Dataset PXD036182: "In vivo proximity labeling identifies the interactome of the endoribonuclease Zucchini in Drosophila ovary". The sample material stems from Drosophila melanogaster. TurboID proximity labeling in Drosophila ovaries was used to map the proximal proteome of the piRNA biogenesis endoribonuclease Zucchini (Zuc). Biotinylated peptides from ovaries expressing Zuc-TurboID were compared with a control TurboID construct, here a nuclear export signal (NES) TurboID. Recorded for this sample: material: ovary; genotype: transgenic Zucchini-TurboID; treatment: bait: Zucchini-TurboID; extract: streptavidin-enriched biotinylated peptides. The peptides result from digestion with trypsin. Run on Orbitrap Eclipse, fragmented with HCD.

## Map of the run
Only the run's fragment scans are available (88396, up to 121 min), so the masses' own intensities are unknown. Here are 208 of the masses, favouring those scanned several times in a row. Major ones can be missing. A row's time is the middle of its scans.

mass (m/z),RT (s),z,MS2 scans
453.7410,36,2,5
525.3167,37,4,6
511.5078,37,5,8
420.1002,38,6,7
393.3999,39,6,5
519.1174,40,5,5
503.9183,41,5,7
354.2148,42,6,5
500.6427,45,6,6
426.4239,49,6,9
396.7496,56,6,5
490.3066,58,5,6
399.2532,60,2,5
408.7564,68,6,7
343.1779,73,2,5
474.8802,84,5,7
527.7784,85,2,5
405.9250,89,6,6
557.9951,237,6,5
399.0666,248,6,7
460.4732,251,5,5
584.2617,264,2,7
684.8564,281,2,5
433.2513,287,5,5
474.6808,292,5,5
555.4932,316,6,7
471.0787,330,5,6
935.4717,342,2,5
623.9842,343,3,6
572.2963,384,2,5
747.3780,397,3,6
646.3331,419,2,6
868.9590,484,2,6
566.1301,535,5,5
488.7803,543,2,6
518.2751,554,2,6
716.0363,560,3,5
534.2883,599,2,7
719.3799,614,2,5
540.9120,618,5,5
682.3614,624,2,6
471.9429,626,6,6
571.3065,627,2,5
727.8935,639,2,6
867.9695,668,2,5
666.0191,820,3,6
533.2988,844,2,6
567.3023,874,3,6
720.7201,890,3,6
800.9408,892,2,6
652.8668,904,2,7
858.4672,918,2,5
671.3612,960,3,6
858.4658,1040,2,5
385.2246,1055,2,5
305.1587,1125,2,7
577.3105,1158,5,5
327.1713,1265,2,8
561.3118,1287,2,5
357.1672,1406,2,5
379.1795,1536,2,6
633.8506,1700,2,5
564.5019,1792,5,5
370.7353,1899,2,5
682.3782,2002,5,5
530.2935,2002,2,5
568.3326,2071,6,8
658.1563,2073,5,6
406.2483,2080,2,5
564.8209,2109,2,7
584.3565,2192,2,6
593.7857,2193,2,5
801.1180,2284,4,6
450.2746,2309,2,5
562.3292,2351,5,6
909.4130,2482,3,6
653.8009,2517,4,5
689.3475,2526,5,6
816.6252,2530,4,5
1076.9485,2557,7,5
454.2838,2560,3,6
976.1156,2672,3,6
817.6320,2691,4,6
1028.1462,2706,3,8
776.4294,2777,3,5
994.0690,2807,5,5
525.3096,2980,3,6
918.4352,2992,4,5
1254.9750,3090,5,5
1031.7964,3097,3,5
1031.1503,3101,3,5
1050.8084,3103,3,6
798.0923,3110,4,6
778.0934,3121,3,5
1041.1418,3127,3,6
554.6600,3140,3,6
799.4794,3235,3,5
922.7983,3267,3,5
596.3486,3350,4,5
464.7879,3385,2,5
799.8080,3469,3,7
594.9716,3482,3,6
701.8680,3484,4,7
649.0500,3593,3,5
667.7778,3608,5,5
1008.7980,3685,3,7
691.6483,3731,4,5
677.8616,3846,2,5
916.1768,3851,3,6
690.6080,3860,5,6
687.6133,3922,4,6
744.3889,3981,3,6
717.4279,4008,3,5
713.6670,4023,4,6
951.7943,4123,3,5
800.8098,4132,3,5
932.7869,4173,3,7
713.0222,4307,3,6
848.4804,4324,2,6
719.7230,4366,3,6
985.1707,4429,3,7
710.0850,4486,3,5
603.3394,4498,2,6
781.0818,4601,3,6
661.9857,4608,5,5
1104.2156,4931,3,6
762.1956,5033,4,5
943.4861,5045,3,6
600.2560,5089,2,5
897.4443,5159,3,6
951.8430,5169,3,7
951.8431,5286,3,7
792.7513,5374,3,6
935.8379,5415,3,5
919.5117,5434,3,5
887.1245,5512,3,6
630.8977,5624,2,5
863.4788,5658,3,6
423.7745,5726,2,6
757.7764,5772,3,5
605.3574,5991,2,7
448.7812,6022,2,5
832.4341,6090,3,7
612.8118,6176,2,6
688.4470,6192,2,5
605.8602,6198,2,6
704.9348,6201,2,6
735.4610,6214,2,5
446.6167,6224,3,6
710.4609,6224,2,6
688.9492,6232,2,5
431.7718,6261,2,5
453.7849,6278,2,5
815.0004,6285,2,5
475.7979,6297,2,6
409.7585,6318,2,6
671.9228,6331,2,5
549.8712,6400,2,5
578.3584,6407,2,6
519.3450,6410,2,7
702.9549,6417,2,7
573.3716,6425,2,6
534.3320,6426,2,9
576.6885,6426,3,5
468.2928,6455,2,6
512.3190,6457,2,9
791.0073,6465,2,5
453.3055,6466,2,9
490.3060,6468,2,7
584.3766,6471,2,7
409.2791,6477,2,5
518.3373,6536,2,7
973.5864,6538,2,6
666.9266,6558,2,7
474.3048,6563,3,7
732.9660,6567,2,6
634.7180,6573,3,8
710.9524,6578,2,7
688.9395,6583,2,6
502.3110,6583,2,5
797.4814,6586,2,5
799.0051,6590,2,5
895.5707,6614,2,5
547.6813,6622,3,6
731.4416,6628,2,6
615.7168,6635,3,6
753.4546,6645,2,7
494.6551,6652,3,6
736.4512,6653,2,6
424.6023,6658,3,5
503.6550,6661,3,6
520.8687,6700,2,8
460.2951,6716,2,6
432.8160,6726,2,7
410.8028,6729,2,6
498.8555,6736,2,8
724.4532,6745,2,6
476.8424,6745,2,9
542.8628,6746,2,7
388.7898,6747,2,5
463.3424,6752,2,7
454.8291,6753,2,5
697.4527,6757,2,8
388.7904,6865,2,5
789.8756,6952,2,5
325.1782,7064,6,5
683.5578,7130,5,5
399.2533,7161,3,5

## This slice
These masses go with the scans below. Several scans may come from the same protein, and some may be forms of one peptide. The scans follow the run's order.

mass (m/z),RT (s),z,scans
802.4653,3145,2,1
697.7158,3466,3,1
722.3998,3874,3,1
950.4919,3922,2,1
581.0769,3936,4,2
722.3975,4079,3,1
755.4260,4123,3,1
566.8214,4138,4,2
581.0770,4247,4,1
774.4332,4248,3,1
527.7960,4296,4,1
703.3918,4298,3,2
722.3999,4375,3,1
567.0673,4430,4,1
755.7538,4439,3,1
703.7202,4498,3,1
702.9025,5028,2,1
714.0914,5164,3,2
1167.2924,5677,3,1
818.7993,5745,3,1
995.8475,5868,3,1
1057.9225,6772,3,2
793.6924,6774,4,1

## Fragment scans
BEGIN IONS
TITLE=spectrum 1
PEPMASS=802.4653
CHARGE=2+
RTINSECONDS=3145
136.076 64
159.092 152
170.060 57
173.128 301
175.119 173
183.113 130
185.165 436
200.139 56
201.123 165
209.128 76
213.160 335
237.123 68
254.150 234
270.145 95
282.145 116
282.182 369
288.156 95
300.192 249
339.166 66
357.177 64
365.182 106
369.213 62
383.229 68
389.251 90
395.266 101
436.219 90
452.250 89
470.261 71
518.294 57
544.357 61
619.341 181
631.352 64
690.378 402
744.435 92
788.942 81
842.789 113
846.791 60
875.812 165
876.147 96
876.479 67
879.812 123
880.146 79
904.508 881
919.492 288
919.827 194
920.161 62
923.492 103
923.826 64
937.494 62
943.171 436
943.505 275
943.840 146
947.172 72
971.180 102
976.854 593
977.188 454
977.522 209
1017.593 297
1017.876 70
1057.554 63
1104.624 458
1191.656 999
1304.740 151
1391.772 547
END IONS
Peaks accounted for:
175.119,y1
389.251,y3
518.294,y4
619.341,y5
690.378,y6
904.508,y8
1017.593,y9
1104.624,y10
1191.656,y11
1304.740,y12
1391.772,y13
213.160,b2
300.192,b3
282.182,b3-H2O
395.266,b4-H2O
185.165,a2
173.128,SI-CO internal
183.113,SI-H2O internal
201.123,SI internal
270.145,SIS-H2O internal
288.156,SIS internal
Sequence: LVSISSITLATETIR
How sure: confident

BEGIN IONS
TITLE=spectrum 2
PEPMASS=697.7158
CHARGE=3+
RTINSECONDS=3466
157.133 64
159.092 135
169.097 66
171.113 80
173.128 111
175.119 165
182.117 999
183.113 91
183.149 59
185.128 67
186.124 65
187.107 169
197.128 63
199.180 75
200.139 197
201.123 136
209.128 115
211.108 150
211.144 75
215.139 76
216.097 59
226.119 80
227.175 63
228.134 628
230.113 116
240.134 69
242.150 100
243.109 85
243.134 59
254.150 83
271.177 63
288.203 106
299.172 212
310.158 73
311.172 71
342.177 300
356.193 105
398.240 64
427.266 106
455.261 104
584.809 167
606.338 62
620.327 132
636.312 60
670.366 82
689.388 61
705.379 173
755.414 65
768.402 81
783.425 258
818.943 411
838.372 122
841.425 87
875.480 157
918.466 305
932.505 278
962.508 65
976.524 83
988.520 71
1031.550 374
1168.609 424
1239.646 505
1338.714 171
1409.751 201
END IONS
Peaks accounted for:
175.119,y1
288.203,y2
209.128,y3++
918.466,y8
1031.550,y9
1168.609,y10
584.809,y10++
1239.646,y11
620.327,y11++
1338.714,y12
1409.751,y13
705.379,y13++
783.425,y15++
818.943,y16++
875.480,y17++
932.505,y18++
228.134,b2
342.177,b3
455.261,b4
271.177,y2-NH3
211.108,b2-NH3
200.139,a2
427.266,a4
157.133,IA-CO internal
171.113,VA internal
173.128,IS-CO internal
183.113,IS-H2O internal
185.128,IA internal
201.123,IS internal
215.139,EL-CO internal
242.150,IAG internal
243.109,QN internal
243.134,EL internal
299.172,NIA internal
356.193,QNI internal
Sequence: VQNIAGVAVAHIN(-nh3)GFISELR
How sure: likely

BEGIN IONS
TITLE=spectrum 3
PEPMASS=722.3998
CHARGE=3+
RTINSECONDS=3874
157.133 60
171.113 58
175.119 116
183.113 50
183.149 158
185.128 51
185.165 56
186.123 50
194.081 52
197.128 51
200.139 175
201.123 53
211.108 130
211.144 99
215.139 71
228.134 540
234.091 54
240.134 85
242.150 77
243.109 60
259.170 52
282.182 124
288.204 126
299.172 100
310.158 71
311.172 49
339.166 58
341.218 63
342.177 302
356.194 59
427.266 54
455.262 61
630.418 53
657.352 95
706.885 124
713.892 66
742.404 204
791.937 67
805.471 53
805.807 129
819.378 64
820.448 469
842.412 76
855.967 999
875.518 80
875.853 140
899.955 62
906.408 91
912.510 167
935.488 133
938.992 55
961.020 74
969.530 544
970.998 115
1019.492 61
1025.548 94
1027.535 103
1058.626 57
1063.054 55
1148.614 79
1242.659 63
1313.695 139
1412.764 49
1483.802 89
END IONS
Peaks accounted for:
175.119,y1
288.204,y2
935.488,y8
1242.659,y10
1313.695,y11
657.352,y11++
1412.764,y12
706.885,y12++
1483.802,y13
742.404,y13++
791.937,y14++
820.448,y15++
855.967,y16++
912.510,y17++
969.530,y18++
228.134,b2
342.177,b3
455.262,b4
961.020,y18-NH3++
211.108,b2-NH3
200.139,a2
427.266,a4
157.133,IA-CO internal
171.113,VA internal
183.113,IS-H2O internal
185.128,IA internal
201.123,IS internal
242.150,IAG internal
243.109,QN internal
299.172,NIA internal
341.218,IAGV internal
356.194,QNI internal
Sequence: VQNIAGVAVAH(cam)INGFISELR
How sure: likely

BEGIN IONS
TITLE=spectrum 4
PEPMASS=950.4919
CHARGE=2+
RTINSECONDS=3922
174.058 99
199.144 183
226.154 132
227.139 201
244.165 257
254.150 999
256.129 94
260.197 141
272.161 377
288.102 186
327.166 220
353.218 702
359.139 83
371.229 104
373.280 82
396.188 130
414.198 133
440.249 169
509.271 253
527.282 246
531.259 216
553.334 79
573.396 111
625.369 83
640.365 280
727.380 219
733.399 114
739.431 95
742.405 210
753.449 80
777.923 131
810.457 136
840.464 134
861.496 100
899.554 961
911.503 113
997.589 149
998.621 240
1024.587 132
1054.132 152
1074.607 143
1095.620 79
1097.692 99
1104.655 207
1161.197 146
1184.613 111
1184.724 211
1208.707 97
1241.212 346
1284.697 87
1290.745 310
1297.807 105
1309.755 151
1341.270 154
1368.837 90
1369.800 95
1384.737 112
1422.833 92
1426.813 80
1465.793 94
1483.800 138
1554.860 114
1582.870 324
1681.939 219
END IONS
Peaks accounted for:
625.369,y5
861.496,y7
1074.607,y9
1369.800,y12
1426.813,y13
174.058,b1
288.102,b2
359.139,b3
Sequence: (ac)-MNADGPVVNVHVLFFAK
How sure: probable

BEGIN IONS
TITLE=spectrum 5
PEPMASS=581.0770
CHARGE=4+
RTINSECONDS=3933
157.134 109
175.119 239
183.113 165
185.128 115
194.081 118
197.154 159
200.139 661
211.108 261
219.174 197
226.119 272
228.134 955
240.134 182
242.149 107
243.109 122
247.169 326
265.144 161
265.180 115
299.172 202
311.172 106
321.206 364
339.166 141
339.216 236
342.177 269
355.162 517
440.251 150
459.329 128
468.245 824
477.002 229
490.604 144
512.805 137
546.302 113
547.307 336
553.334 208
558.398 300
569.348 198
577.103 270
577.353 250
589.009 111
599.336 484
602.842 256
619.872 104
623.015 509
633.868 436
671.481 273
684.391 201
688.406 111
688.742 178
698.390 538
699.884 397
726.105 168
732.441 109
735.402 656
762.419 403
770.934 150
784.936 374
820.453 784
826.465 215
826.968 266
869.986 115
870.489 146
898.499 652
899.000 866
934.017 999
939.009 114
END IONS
Peaks accounted for:
175.119,y1
546.302,y9++
602.842,y10++
699.884,y11++
735.402,y12++
490.604,y12+++
784.936,y13++
820.453,y14++
547.307,y14+++
869.986,y15++
898.499,y16++
599.336,y16+++
934.017,y17++
623.015,y17+++
228.134,b2
342.177,b3
211.108,b2-NH3
200.139,a2
157.134,IA-CO internal
185.128,IA internal
242.149,IAG internal
243.109,QN internal
299.172,NIA internal
870.489,y15++ M+1
899.000,y16++ M+1
Sequence: VQNIAGVAVAH(cam)INGFISELRR
How sure: probable

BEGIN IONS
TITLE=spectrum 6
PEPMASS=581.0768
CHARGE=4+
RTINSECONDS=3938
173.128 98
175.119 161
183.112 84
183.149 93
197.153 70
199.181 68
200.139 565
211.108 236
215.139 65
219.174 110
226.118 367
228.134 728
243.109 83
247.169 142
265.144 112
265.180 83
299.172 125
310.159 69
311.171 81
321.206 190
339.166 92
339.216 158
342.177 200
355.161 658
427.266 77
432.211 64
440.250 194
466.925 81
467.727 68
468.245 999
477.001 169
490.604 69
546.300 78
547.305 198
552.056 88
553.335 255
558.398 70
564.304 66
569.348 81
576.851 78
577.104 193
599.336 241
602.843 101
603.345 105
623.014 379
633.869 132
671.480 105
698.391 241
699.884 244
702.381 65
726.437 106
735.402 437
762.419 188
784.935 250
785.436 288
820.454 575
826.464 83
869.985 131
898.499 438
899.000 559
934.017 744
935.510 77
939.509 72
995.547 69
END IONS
The same precursor as scan 5 and at about the same time. Recurring here: that scan's y13++, y14++, y14+++, y15++, y16++, y16+++, y17++ and y17+++.
Peaks accounted for:
175.119,y1
546.300,y9++
602.843,y10++
699.884,y11++
466.925,y11+++
735.402,y12++
490.604,y12+++
784.935,y13++
820.454,y14++
547.305,y14+++
869.985,y15++
898.499,y16++
599.336,y16+++
934.017,y17++
623.014,y17+++
228.134,b2
342.177,b3
211.108,b2-NH3
200.139,a2
243.109,QN internal
299.172,NIA internal
603.345,y10++ M+1
785.436,y13++ M+1
899.000,y16++ M+1
Sequence: VQNIAGVAVAH(cam)INGFISELRR
How sure: probable

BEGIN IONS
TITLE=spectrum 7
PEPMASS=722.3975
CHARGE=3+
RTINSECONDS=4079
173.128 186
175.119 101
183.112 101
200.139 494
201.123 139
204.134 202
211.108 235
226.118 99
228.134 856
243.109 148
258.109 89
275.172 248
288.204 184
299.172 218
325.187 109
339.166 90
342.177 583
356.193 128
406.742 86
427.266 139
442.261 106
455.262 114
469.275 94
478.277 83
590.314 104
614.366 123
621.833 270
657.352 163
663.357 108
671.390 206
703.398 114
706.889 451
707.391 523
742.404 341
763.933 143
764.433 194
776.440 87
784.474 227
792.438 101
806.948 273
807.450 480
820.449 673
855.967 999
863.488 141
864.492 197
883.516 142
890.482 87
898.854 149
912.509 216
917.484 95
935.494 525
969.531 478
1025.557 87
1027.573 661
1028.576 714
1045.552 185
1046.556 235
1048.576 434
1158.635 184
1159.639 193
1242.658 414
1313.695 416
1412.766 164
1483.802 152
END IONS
Against scan 6, the neutral mass is about 156.11 Da lighter. Shared peaks include scan 6's b2, b3 and y1. Shifted by that mass, divided by the ion's charge: scan 6's y11++ to 621.833 (y10++ here), y12++ to 657.352 (y11++ here), y13++ to 706.889 (y12++ here), y14++ to 742.404 (y13++ here), y16++ to 820.449 (y15++ here).
Peaks accounted for:
175.119,y1
288.204,y2
764.433,y6
935.494,y8
1048.576,y9
1242.658,y10
621.833,y10++
1313.695,y11
657.352,y11++
1412.766,y12
706.889,y12++
1483.802,y13
742.404,y13++
820.449,y15++
855.967,y16++
912.509,y17++
969.531,y18++
228.134,b2
342.177,b3
455.262,b4
917.484,y8-H2O
211.108,b2-NH3
200.139,a2
427.266,a4
173.128,IS-CO internal
183.112,IS-H2O internal
201.123,IS internal
243.109,QN internal
299.172,NIA internal
356.193,QNI internal
478.277,VAH(cam)I internal
707.391,y12++ M+1
Sequence: VQNIAGVAVAH(cam)INGFISELR
How sure: probable

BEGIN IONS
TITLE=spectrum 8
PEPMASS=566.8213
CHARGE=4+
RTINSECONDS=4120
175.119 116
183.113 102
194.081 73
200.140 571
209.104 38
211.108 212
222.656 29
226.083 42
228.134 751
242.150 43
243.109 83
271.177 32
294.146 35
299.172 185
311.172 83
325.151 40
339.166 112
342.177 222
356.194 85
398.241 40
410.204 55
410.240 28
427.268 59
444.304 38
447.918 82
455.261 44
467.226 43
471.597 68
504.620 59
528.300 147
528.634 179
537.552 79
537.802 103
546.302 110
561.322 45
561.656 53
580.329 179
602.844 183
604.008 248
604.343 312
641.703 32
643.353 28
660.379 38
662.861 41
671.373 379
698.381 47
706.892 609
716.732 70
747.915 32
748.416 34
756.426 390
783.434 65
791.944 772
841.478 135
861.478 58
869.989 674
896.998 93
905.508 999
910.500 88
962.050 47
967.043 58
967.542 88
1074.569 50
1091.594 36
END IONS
Relative to scan 6, the neutral mass is about 57.02 Da lighter. The peaks in common include scan 6's b2, b3, y1, y9++ and y10++. Moved by the same mass, divided by the ion's charge: that scan's y11++ to 671.373, y11+++ to 447.918, y12++ to 706.892, y12+++ to 471.597, y13++ to 756.426.
Peaks accounted for:
175.119,y1
444.304,y3
222.656,y3++
660.379,y5
1091.594,y9
546.302,y9++
602.844,y10++
671.373,y11++
447.918,y11+++
706.892,y12++
471.597,y12+++
756.426,y13++
504.620,y13+++
791.944,y14++
528.300,y14+++
841.478,y15++
561.322,y15+++
869.989,y16++
580.329,y16+++
905.508,y17++
604.008,y17+++
962.050,y18++
641.703,y18+++
228.134,b2
342.177,b3
455.261,b4
643.353,y5-NH3
1074.569,y9-NH3
662.861,y11-NH3++
698.381,y12-NH3++
747.915,y13-NH3++
783.434,y14-NH3++
861.478,y16-NH3++
896.998,y17-NH3++
211.108,b2-NH3
325.151,b3-NH3
200.140,a2
427.268,a4
209.104,AH internal
242.150,IAG internal
243.109,QN internal
299.172,NIA internal
356.194,QNI internal
528.634,y14+++ M+1
561.656,y15+++ M+1
604.343,y17+++ M+1
748.416,y13-NH3++ M+1
Sequence: VQNIAGVAVAHINGFISELRR
How sure: confident

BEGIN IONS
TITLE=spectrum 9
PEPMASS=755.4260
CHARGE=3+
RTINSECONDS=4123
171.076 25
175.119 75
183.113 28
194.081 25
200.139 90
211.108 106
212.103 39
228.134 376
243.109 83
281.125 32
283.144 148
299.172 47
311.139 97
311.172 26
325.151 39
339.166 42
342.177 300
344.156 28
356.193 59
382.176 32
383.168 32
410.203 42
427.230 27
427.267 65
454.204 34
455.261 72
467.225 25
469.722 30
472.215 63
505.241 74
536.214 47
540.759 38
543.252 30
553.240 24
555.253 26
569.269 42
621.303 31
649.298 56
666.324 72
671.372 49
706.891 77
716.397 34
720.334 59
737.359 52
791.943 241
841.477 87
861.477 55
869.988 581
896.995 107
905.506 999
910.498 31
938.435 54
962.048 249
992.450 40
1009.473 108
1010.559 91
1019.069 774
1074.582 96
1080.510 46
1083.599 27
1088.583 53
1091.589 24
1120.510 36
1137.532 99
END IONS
The same neutral mass as scan 8, at another charge and at about the same time. Shared peaks include scan 8's y9, y11++, y12++, y14++, y15++, y16++, y17++ and y18++.
Peaks accounted for:
175.119,y1
1091.589,y9
671.372,y11++
706.891,y12++
791.943,y14++
841.477,y15++
869.988,y16++
905.506,y17++
962.048,y18++
1019.069,y19++
228.134,b2
342.177,b3
455.261,b4
861.477,y16-NH3++
896.995,y17-NH3++
1010.559,y19-NH3++
211.108,b2-NH3
325.151,b3-NH3
200.139,a2
427.267,a4
243.109,QN internal
299.172,NIA internal
356.193,QNI internal
427.230,QNIA internal
Sequence: VQNIAGVAVAHINGFISELRR
How sure: confident

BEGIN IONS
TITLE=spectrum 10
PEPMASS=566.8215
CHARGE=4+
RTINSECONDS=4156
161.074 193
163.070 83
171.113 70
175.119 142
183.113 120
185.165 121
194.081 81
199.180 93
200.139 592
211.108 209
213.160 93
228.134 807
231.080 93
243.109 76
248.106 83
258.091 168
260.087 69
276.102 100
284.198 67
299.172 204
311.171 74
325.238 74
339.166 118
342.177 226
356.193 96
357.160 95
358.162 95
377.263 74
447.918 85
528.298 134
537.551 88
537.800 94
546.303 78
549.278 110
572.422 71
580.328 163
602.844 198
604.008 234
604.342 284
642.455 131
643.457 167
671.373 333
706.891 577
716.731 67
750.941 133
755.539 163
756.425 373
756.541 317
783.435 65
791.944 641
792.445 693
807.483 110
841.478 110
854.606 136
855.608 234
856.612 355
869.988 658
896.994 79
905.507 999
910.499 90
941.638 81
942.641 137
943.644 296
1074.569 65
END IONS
Same neutral mass as scan 9, in a different charge state. The peaks in common include scan 9's b3, y1, y11++, y12++, y14++, y15++, y16++ and y17++.
Peaks accounted for:
175.119,y1
546.303,y9++
602.844,y10++
671.373,y11++
447.918,y11+++
706.891,y12++
756.425,y13++
791.944,y14++
528.298,y14+++
841.478,y15++
869.988,y16++
580.328,y16+++
905.507,y17++
604.008,y17+++
228.134,b2
342.177,b3
1074.569,y9-NH3
783.435,y14-NH3++
896.994,y17-NH3++
211.108,b2-NH3
200.139,a2
171.113,VA internal
243.109,QN internal
299.172,NIA internal
356.193,QNI internal
604.342,y17+++ M+1
792.445,y14++ M+1
Sequence: VQNIAGVAVAHINGFISELRR
How sure: confident

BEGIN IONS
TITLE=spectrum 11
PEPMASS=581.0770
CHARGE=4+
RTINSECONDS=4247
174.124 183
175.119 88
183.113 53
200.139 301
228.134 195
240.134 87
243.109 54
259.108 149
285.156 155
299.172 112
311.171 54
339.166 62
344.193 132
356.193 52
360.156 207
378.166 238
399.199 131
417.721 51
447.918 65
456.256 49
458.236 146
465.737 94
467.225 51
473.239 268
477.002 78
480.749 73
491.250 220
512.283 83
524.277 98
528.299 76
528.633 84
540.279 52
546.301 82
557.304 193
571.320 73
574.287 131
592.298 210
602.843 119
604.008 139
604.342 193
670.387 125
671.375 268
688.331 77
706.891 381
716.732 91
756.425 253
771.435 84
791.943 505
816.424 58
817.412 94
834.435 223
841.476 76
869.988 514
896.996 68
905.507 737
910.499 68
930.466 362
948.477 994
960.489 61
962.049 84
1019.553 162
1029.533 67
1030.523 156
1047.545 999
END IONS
Same precursor as scan 5, but 5 min later. A modification may sit on another residue here, which would move the fragments between the two sites. Shared peaks include scan 5's y1, y9++ and y10++.
Peaks accounted for:
175.119,y1
546.301,y9++
602.843,y10++
671.375,y11++
447.918,y11+++
706.891,y12++
756.425,y13++
791.943,y14++
528.299,y14+++
841.476,y15++
869.988,y16++
905.507,y17++
604.008,y17+++
962.049,y18++
285.156,b2
399.199,b3
512.283,b4
896.996,y17-NH3++
228.134,AGV internal
299.172,NIA internal
356.193,QNI internal
528.633,y14+++ M+1
604.342,y17+++ M+1
Sequence: (cam)-VQNIAGVAVAHINGFISELRR
How sure: possible

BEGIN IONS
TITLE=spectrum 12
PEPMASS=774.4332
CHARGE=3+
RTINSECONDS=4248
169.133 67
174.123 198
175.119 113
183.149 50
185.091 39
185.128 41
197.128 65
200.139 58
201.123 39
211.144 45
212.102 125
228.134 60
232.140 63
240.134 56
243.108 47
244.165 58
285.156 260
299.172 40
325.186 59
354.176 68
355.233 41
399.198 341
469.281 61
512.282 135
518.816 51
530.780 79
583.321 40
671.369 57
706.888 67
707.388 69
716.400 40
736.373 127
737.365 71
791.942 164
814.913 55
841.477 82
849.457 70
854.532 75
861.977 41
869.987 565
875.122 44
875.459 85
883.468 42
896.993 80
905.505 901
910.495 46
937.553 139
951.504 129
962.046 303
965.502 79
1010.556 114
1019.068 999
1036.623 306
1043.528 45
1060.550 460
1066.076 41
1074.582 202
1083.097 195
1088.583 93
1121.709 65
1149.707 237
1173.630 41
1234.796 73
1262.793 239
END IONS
Relative to scan 10, the neutral mass is about 57.02 Da heavier. Shared peaks include that scan's y1, y11++, y12++, y14++, y15++, y16++ and y17++. Moved by the same mass: scan 10's b2 to 285.156, b3 to 399.198.
Peaks accounted for:
175.119,y1
671.369,y11++
706.888,y12++
791.942,y14++
841.477,y15++
869.987,y16++
905.505,y17++
962.046,y18++
1019.068,y19++
1083.097,y20++
285.156,b2
399.198,b3
512.282,b4
583.321,b5
896.993,y17-NH3++
1010.556,y19-NH3++
185.128,IA internal
200.139,NI-CO internal
201.123,IS internal
228.134,NI internal
243.108,QN internal
299.172,NIA internal
707.388,y12++ M+1
Sequence: (cam)-VQNIAGVAVAHINGFISELRR
How sure: probable

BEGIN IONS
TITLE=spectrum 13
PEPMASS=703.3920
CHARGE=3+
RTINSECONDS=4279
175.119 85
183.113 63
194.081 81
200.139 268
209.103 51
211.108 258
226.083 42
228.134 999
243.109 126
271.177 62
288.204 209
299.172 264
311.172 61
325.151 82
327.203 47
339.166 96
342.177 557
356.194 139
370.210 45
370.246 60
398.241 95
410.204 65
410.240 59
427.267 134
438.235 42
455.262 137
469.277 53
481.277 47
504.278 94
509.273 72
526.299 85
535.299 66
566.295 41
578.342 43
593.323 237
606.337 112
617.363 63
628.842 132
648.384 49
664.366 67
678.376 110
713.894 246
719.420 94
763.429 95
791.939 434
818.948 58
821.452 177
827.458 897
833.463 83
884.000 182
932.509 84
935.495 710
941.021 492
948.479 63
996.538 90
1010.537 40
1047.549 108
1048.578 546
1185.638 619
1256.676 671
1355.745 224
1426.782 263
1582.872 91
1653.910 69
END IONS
Against scan 7, this peptide measures about 57.02 Da lighter. Shared peaks include that scan's b2, b3, b4, y1, y2, y8 and y9. Moved by the same mass, divided by the ion's charge: scan 7's y10 to 1185.638, y10++ to 593.323, y11 to 1256.676, y11++ to 628.842, y12 to 1355.745.
Peaks accounted for:
175.119,y1
288.204,y2
504.278,y4
617.363,y5
821.452,y7
935.495,y8
1048.578,y9
1185.638,y10
593.323,y10++
1256.676,y11
628.842,y11++
1355.745,y12
678.376,y12++
1426.782,y13
713.894,y13++
763.429,y14++
1582.872,y15
791.939,y15++
1653.910,y16
827.458,y16++
884.000,y17++
941.021,y18++
228.134,b2
342.177,b3
455.262,b4
526.299,b5
271.177,y2-NH3
818.948,y16-NH3++
932.509,y18-NH3++
996.538,y19-NH3++
211.108,b2-NH3
325.151,b3-NH3
438.235,b4-NH3
509.273,b5-NH3
566.295,b6-NH3
578.342,b12-H2O++
200.139,a2
427.267,a4
209.103,AH internal
243.109,QN internal
299.172,NIA internal
327.203,GVAV internal
356.194,QNI internal
Sequence: VQNIAGVAVAHINGFISELR
How sure: confident

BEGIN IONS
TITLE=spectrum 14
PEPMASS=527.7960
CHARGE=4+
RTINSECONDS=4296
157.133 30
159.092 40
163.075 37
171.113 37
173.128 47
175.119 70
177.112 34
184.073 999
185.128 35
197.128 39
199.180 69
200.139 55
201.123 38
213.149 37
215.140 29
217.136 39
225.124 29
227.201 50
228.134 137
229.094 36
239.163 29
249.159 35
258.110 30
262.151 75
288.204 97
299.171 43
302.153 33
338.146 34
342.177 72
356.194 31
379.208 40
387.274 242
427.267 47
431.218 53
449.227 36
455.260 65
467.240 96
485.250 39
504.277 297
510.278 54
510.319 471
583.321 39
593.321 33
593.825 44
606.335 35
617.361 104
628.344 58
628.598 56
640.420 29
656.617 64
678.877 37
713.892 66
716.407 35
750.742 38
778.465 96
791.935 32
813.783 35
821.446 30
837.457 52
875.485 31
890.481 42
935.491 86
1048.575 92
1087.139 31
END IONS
Same neutral mass as scan 13, in a different charge state and at about the same time. Shared peaks include scan 13's y4, y5, y7, y8, y9, y10++, y13++ and y15++.
Peaks accounted for:
175.119,y1
288.204,y2
504.277,y4
617.361,y5
821.446,y7
935.491,y8
1048.575,y9
593.321,y10++
713.892,y13++
791.935,y15++
228.134,b2
342.177,b3
455.260,b4
583.321,b6
875.485,y17-NH3++
837.457,b17-H2O++
200.139,a2
427.267,a4
299.171,NIA internal
356.194,QNI internal
379.208,AVAH internal
593.825,y10++ M+1
Sequence: VQNIAGVAVAHINGFISELR
How sure: confident

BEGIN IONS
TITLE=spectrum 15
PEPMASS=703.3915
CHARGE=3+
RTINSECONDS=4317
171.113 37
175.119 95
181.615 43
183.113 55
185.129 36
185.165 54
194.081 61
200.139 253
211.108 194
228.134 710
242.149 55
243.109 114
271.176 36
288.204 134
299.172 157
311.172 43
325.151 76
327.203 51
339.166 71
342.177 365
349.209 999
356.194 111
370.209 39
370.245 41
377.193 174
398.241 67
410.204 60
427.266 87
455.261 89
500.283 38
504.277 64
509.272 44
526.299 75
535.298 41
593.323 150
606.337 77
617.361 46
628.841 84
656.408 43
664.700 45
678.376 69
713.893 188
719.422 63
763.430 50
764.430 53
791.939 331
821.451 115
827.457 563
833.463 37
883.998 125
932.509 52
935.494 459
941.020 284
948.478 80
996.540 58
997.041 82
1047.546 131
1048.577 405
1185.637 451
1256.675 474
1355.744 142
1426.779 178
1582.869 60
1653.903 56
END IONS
Same precursor as scan 13. The peaks in common include that scan's y13++, y14++, y15, y15++, y16, y16++, y17++ and y18++.
Peaks accounted for:
175.119,y1
288.204,y2
504.277,y4
617.361,y5
764.430,y6
821.451,y7
935.494,y8
1048.577,y9
1185.637,y10
593.323,y10++
1256.675,y11
628.841,y11++
1355.744,y12
678.376,y12++
1426.779,y13
713.893,y13++
763.430,y14++
1582.869,y15
791.939,y15++
1653.903,y16
827.457,y16++
883.998,y17++
941.020,y18++
228.134,b2
342.177,b3
455.261,b4
526.299,b5
271.176,y2-NH3
932.509,y18-NH3++
996.540,y19-NH3++
211.108,b2-NH3
325.151,b3-NH3
509.272,b5-NH3
200.139,a2
427.266,a4
171.113,VA internal
185.129,IA internal
242.149,IAG internal
243.109,QN internal
299.172,NIA internal
327.203,GVAV internal
356.194,QNI internal
997.041,y19-NH3++ M+1
Sequence: VQNIAGVAVAHINGFISELR
How sure: confident

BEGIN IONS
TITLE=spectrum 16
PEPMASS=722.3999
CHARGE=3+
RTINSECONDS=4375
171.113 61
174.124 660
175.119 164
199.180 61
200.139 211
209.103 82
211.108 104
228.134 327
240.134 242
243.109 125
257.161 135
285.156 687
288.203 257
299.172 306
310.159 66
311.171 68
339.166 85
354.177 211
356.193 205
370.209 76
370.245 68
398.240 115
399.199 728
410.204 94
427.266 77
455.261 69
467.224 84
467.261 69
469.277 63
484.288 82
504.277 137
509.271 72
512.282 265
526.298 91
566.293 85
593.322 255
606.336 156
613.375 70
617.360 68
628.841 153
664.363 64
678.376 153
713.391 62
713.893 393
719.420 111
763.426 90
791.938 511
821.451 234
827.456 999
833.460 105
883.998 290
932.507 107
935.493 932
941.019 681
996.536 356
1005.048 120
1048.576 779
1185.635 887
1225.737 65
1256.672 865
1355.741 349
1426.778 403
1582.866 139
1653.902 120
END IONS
Peaks accounted for:
175.119,y1
288.203,y2
504.277,y4
617.360,y5
821.451,y7
935.493,y8
1048.576,y9
1185.635,y10
593.322,y10++
1256.672,y11
628.841,y11++
1355.741,y12
678.376,y12++
1426.778,y13
713.893,y13++
763.426,y14++
1582.866,y15
791.938,y15++
1653.902,y16
827.456,y16++
883.998,y17++
941.019,y18++
1005.048,y19++
285.156,b2
399.199,b3
512.282,b4
932.507,y18-NH3++
996.536,y19-NH3++
566.293,b5-NH3
664.363,b13-NH3++
257.161,a2
484.288,a4
171.113,VA internal
200.139,NI-CO internal
209.103,AH internal
228.134,NI internal
243.109,QN internal
299.172,NIA internal
356.193,QNI internal
Sequence: (cam)-VQNIAGVAVAHINGFISELR
How sure: unlikely

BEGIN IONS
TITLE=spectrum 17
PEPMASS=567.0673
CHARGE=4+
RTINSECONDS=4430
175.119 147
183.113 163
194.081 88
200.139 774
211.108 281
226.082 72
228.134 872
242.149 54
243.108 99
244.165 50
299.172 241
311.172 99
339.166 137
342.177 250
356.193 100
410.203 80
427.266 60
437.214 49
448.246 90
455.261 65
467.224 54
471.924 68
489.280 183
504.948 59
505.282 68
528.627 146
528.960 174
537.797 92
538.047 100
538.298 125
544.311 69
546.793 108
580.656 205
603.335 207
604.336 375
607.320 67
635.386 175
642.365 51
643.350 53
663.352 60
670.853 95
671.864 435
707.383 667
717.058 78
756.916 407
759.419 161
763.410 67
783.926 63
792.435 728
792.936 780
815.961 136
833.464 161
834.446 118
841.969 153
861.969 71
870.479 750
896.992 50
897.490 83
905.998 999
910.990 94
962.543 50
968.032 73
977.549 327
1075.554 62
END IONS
Compared with scan 10, this peptide measures about 0.98 Da heavier. Recurring here: that scan's b2, b3 and y1. Moved by the same mass, divided by the ion's charge: scan 10's y9++ to 546.793, y10++ to 603.335, y11++ to 671.864, y11+++ to 448.246, y12++ to 707.383.
Peaks accounted for:
175.119,y1
977.549,y8
489.280,y8++
546.793,y9++
603.335,y10++
671.864,y11++
448.246,y11+++
707.383,y12++
471.924,y12+++
756.916,y13++
504.948,y13+++
792.435,y14++
528.627,y14+++
841.969,y15++
870.479,y16++
580.656,y16+++
905.998,y17++
604.336,y17+++
962.543,y18++
228.134,b2
342.177,b3
455.261,b4
642.365,y5-H2O
643.350,y5-NH3
1075.554,y9-NH3
663.352,y11-NH3++
783.926,y14-NH3++
833.464,y15-NH3++
861.969,y16-NH3++
896.992,y17-H2O++
897.490,y17-NH3++
211.108,b2-NH3
200.139,a2
427.266,a4
242.149,IAG internal
243.108,QN internal
299.172,NIA internal
356.193,QNI internal
437.214,AHIN(deam) internal
505.282,y13+++ M+1
528.960,y14+++ M+1
792.936,y14++ M+1
Sequence: VQNIAGVAVAHIN(deam)GFISELRR
How sure: confident

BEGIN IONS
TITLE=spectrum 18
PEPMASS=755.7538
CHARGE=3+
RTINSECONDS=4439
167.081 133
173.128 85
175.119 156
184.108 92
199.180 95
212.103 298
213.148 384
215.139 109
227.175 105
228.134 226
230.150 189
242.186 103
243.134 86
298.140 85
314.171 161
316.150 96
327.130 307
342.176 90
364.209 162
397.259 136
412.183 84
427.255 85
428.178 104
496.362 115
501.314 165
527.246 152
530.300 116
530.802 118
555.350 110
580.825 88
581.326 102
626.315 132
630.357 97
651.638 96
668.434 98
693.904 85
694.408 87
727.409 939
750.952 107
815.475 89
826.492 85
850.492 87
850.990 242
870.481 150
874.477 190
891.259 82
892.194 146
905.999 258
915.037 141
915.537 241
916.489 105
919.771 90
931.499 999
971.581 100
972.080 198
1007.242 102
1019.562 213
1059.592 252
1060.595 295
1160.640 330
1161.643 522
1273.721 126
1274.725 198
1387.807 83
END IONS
The same neutral mass as scan 17, at another charge and at about the same time. Shared peaks include that scan's b2, b3, y1, y16++ and y17++.
Peaks accounted for:
175.119,y1
870.481,y16++
905.999,y17++
1019.562,y19++
228.134,b2
342.176,b3
1060.595,b11
530.802,b11++
Sequence: VQNIAGVAVAHIN(deam)GFISELRR
How sure: possible

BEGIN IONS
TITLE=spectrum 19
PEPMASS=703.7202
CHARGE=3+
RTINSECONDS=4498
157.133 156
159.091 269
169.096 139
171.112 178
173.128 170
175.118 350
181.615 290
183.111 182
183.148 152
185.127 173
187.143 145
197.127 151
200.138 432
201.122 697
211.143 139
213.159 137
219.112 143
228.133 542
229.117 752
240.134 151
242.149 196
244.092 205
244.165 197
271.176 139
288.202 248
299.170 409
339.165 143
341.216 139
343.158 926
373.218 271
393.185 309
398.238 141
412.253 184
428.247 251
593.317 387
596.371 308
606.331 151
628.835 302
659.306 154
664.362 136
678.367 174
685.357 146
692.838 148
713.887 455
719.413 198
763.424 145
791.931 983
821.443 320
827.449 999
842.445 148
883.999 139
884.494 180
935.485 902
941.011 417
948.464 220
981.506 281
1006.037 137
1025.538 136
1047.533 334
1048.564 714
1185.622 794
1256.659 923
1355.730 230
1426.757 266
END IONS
Against scan 14, this peptide measures about 0.98 Da heavier. Shared peaks include that scan's y1, y2, y7, y8, y9, y10++, y13++ and y15++. Moved by the same mass: scan 14's b2 to 229.117, b3 to 343.158.
Peaks accounted for:
175.118,y1
288.202,y2
821.443,y7
935.485,y8
1048.564,y9
1185.622,y10
593.317,y10++
1256.659,y11
628.835,y11++
1355.730,y12
678.367,y12++
1426.757,y13
713.887,y13++
763.424,y14++
791.931,y15++
827.449,y16++
883.999,y17++
941.011,y18++
229.117,b2
343.158,b3
271.176,y2-NH3
664.362,b14-H2O++
201.122,a2
157.133,IA-CO internal
171.112,VA internal
185.127,IA internal
200.138,NI-CO internal
228.133,NI internal
242.149,IAG internal
244.092,Q(deam)N internal
299.170,NIA internal
341.216,IAGV internal
884.494,y17++ M+1
Sequence: VQ(deam)NIAGVAVAHINGFISELR
How sure: probable

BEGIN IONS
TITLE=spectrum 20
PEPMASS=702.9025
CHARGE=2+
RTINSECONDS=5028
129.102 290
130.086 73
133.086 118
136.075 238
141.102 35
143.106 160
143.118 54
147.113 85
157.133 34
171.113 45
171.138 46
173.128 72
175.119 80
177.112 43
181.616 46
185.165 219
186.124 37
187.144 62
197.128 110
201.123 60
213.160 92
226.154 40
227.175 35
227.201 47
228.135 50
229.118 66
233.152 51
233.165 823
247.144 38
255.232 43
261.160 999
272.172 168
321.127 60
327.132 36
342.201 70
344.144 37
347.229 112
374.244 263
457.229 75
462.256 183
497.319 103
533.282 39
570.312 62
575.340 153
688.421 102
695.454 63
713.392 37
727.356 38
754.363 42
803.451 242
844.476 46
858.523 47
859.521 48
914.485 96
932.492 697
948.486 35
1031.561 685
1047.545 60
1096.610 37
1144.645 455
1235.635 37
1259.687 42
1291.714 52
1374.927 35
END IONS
Peaks accounted for:
147.113,y1
347.229,y3
462.256,y4
575.340,y5
688.421,y6
803.451,y7
932.492,y8
1031.561,y9
1144.645,y10
1291.714,y11
261.160,b2
374.244,b3
129.102,y1-H2O
130.086,y1-NH3
914.485,y8-H2O
233.165,a2
173.128,SI-CO internal
185.165,LV-CO internal
201.123,SI internal
213.160,LV internal
227.175,II internal
229.118,VE internal
342.201,LVE internal
344.144,VED internal
457.229,LVED internal
Sequence: LFLVEDIIDSIK
How sure: confident

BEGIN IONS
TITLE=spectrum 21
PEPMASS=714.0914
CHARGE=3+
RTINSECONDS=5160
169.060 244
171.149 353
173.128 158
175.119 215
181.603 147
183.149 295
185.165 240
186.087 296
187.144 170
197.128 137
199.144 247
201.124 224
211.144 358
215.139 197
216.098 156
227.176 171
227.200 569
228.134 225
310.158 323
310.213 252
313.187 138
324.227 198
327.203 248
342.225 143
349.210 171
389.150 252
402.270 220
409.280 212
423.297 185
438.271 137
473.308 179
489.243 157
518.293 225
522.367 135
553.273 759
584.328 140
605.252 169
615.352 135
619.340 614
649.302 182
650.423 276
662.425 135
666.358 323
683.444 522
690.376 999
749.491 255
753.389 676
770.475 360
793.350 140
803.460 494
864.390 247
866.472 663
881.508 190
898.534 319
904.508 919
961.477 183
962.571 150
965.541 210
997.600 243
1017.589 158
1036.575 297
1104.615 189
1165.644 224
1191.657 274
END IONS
Compared with scan 1, this peptide measures about 536.34 Da heavier. Recurring here: scan 1's y1, y4, y5, y6, y8, y9, y10 and y11. Shifted by that mass: that scan's b2 to 749.491 (b7 here).
Peaks accounted for:
175.119,y1
518.293,y4
619.340,y5
690.376,y6
803.460,y7
904.508,y8
1017.589,y9
1104.615,y10
1191.657,y11
199.144,b2
327.203,b3
650.423,b6
749.491,b7
898.534,y17-H2O++
171.149,a2
324.227,PLL internal
423.297,PLLV internal
438.271,VQPL internal
Sequence: VVQPLLVSISSITLATETIR
How sure: confident

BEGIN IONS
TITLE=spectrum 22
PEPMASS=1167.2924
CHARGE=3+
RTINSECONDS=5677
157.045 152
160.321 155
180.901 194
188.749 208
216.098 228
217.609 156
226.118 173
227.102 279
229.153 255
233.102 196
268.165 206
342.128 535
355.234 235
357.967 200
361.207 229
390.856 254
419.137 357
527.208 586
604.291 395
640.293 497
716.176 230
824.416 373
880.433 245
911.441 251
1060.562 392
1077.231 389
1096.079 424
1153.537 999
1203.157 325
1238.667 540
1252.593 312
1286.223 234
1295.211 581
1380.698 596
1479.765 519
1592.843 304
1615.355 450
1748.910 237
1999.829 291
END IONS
Peaks accounted for: none made
Sequence: unassigned

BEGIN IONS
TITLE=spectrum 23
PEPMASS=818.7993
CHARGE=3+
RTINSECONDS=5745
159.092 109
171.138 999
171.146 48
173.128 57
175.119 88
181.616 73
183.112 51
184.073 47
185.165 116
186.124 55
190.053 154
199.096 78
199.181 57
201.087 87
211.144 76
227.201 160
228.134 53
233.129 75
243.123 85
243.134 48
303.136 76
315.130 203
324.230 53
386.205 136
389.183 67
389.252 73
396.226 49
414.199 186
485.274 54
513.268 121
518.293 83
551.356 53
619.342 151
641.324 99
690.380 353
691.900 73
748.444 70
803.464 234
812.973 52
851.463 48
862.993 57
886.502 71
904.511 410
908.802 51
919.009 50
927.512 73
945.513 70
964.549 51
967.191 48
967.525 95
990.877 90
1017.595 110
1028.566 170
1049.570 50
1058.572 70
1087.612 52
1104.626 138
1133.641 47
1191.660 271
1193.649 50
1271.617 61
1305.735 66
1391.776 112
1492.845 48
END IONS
Compared with scan 21, this peptide measures about 314.12 Da heavier. Recurring here: that scan's y4, y5, y6, y7, y8, y9, y10 and y11. Moved by the same mass: scan 21's b2 to 513.268 (b5 here), b3 to 641.324 (b6 here), b6 to 964.549 (b9 here).
Peaks accounted for:
175.119,y1
389.252,y3
518.293,y4
619.342,y5
690.380,y6
803.464,y7
904.511,y8
1017.595,y9
1104.626,y10
1191.660,y11
1391.776,y13
201.087,b2
315.130,b3
414.199,b4
513.268,b5
641.324,b6
851.463,b8
964.549,b9
186.124,y3-H2O++
886.502,y8-H2O
386.205,a4
485.274,a5
211.144,PL internal
228.134,VQ internal
324.230,PLL internal
Sequence: AENVVQPLLVSISSITLATETIR
How sure: confident

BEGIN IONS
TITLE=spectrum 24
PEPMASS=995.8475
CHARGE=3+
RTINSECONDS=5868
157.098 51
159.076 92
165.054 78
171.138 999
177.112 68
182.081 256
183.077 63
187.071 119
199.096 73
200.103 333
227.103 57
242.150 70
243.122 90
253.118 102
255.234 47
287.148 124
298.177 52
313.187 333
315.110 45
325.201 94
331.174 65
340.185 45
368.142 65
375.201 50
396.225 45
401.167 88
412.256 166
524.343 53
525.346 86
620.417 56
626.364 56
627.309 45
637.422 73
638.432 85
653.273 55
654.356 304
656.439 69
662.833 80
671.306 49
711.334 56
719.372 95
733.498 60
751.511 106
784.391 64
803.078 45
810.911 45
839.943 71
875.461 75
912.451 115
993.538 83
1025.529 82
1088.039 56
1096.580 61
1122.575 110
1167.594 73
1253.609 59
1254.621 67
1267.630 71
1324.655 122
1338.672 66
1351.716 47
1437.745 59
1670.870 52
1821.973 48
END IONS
Peaks accounted for:
182.081,y1
253.118,y2
368.142,y3
653.273,y6
200.103,b2
313.187,b3
412.256,b4
654.356,b8
993.538,b11
1122.575,b12
1253.609,b13
1324.655,b14
1437.745,b15
183.077,b2-NH3
626.364,a8
340.185,PEI internal
401.167,EGVD internal
671.306,PEIEMA internal
1254.621,b13 M+1
Sequence: AQIVGGGAPEIEMALQLAALAQTVEGVDAY
How sure: probable

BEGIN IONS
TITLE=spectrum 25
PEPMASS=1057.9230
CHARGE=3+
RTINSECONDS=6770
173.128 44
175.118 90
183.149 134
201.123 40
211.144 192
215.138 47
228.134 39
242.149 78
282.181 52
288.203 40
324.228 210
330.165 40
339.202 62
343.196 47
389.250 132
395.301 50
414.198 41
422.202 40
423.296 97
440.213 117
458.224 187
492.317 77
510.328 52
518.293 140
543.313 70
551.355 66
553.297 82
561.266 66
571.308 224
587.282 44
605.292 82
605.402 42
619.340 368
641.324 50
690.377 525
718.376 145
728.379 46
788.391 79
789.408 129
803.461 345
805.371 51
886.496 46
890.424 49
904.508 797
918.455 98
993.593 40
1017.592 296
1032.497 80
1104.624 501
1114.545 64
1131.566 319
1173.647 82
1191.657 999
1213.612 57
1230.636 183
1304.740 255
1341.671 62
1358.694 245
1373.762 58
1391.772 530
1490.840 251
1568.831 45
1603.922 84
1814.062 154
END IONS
Compared with scan 23, the neutral mass is about 717.37 Da heavier. Recurring here: that scan's y5, y6, y7, y8, y9, y10, y11 and y13. Moved by the same mass: that scan's b2 to 918.455 (b9 here), b3 to 1032.497 (b10 here), b4 to 1131.566 (b11 here), b5 to 1230.636 (b12 here), b6 to 1358.694 (b13 here).
Peaks accounted for:
175.118,y1
288.203,y2
389.250,y3
518.293,y4
619.340,y5
690.377,y6
803.461,y7
904.508,y8
1017.592,y9
1104.624,y10
1191.657,y11
1304.740,y12
1391.772,y13
1490.840,y14
1603.922,y15
1814.062,y17
242.149,b3
343.196,b4
458.224,b5
571.308,b6
718.376,b7
789.408,b8
918.455,b9
1032.497,b10
1131.566,b11
1230.636,b12
1358.694,b13
1568.831,b15
886.496,y8-H2O
1173.647,y11-H2O
1373.762,y13-H2O
440.213,b5-H2O
553.297,b6-H2O
1114.545,b11-NH3
1213.612,b12-NH3
1341.671,b13-NH3
543.313,a6
173.128,SI-CO internal
183.149,PL-CO internal
201.123,SI internal
211.144,PL internal
215.138,IT internal
228.134,VQ internal
324.228,PLL internal
330.165,ITD internal
339.202,QPL internal
414.198,AENV internal
423.296,PLLV internal
510.328,PLLVS internal
Sequence: GAITDIFAENVVQPLLVSISSITLATETIR
How sure: confident

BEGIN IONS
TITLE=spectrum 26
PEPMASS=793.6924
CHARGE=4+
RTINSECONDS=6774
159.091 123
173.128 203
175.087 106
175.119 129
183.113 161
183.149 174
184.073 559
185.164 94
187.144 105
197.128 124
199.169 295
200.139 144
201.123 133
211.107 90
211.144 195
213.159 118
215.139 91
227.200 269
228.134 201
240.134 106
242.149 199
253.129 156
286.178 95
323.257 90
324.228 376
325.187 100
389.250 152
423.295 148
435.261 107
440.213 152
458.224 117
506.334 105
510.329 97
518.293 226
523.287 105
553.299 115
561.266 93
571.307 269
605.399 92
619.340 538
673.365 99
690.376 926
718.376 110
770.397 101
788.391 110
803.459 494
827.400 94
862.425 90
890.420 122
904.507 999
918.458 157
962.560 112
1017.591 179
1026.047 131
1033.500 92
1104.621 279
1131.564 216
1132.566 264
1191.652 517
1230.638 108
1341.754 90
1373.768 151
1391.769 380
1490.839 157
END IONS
Same neutral mass as scan 25, in a different charge state and at about the same time. The peaks in common include that scan's y6, y7, y8, y9, y10, y11, y13 and y14.
Peaks accounted for:
175.119,y1
389.250,y3
518.293,y4
619.340,y5
690.376,y6
803.459,y7
904.507,y8
1017.591,y9
1104.621,y10
1191.652,y11
1391.769,y13
1490.839,y14
242.149,b3
458.224,b5
571.307,b6
718.376,b7
918.458,b9
1131.564,b11
1230.638,b12
1373.768,y13-H2O
962.560,y18-H2O++
325.187,b4-H2O
440.213,b5-H2O
553.299,b6-H2O
173.128,SI-CO internal
183.113,SI-H2O internal
183.149,PL-CO internal
185.164,LV-CO internal
187.144,IT-CO internal
197.128,IT-H2O internal
200.139,VQ-CO internal
201.123,SI internal
211.144,PL internal
213.159,LV internal
215.139,IT internal
228.134,VQ internal
286.178,AIT internal
324.228,PLL internal
423.295,PLLV internal
510.329,PLLVS internal
1132.566,b11 M+1
Sequence: GAITDIFAENVVQPLLVSISSITLATETIR
How sure: confident

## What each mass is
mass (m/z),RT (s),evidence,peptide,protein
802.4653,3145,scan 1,LVSISSITLATETIR,CCT4
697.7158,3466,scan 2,VQNIAGVAVAHIN(-nh3)GFISELR (uncertain),"Rtnl1, if the peptide is right"
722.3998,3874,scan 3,VQNIAGVAVAH(cam)INGFISELR (uncertain),"Rtnl1, if the peptide is right"
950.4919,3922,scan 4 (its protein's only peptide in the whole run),(ac)-MNADGPVVNVHVLFFAK,Mocs2A (rests on one peptide)
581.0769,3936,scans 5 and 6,VQNIAGVAVAH(cam)INGFISELRR,Rtnl1
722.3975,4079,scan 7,VQNIAGVAVAH(cam)INGFISELR,Rtnl1
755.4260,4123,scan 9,VQNIAGVAVAHINGFISELRR,Rtnl1
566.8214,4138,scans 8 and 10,VQNIAGVAVAHINGFISELRR,Rtnl1
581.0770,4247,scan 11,(cam)-VQNIAGVAVAHINGFISELRR (uncertain),"Rtnl1, if the peptide is right"
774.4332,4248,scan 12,(cam)-VQNIAGVAVAHINGFISELRR,Rtnl1
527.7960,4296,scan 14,VQNIAGVAVAHINGFISELR,Rtnl1
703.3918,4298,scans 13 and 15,VQNIAGVAVAHINGFISELR,Rtnl1
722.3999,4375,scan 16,(cam)-VQNIAGVAVAHINGFISELR (only a guess),"Rtnl1, if the peptide is right"
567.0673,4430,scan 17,VQNIAGVAVAHIN(deam)GFISELRR,Rtnl1
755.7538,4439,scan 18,VQNIAGVAVAHIN(deam)GFISELRR (uncertain),"Rtnl1, if the peptide is right"
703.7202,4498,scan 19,VQ(deam)NIAGVAVAHINGFISELR,Rtnl1
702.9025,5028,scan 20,LFLVEDIIDSIK,Rtnl1
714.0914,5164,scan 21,VVQPLLVSISSITLATETIR,CCT4
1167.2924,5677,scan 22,unlabelled,-
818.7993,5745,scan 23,AENVVQPLLVSISSITLATETIR,CCT4
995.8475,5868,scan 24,AQIVGGGAPEIEMALQLAALAQTVEGVDAY,CCT4
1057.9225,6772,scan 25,GAITDIFAENVVQPLLVSISSITLATETIR,CCT4
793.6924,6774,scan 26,GAITDIFAENVVQPLLVSISSITLATETIR,CCT4

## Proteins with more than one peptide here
- Scans 1, 21, 23, 24, 25 and 26: 5 peptides of T-complex protein 1 subunit delta (CCT4, Q9VK69). These scans cover residues 413-442 and 491-520 of its 533 residues.
- Scans 5, 6, 7, 8, 9, 10, 12, 13, 14, 15, 17, 19 and 20: 3 peptides of Reticulon-like protein (Rtnl1, Q9VMW4). These scans cover residues 109-141 of its 222 residues. Scans 2, 3, 11, 16 and 18 may belong here too.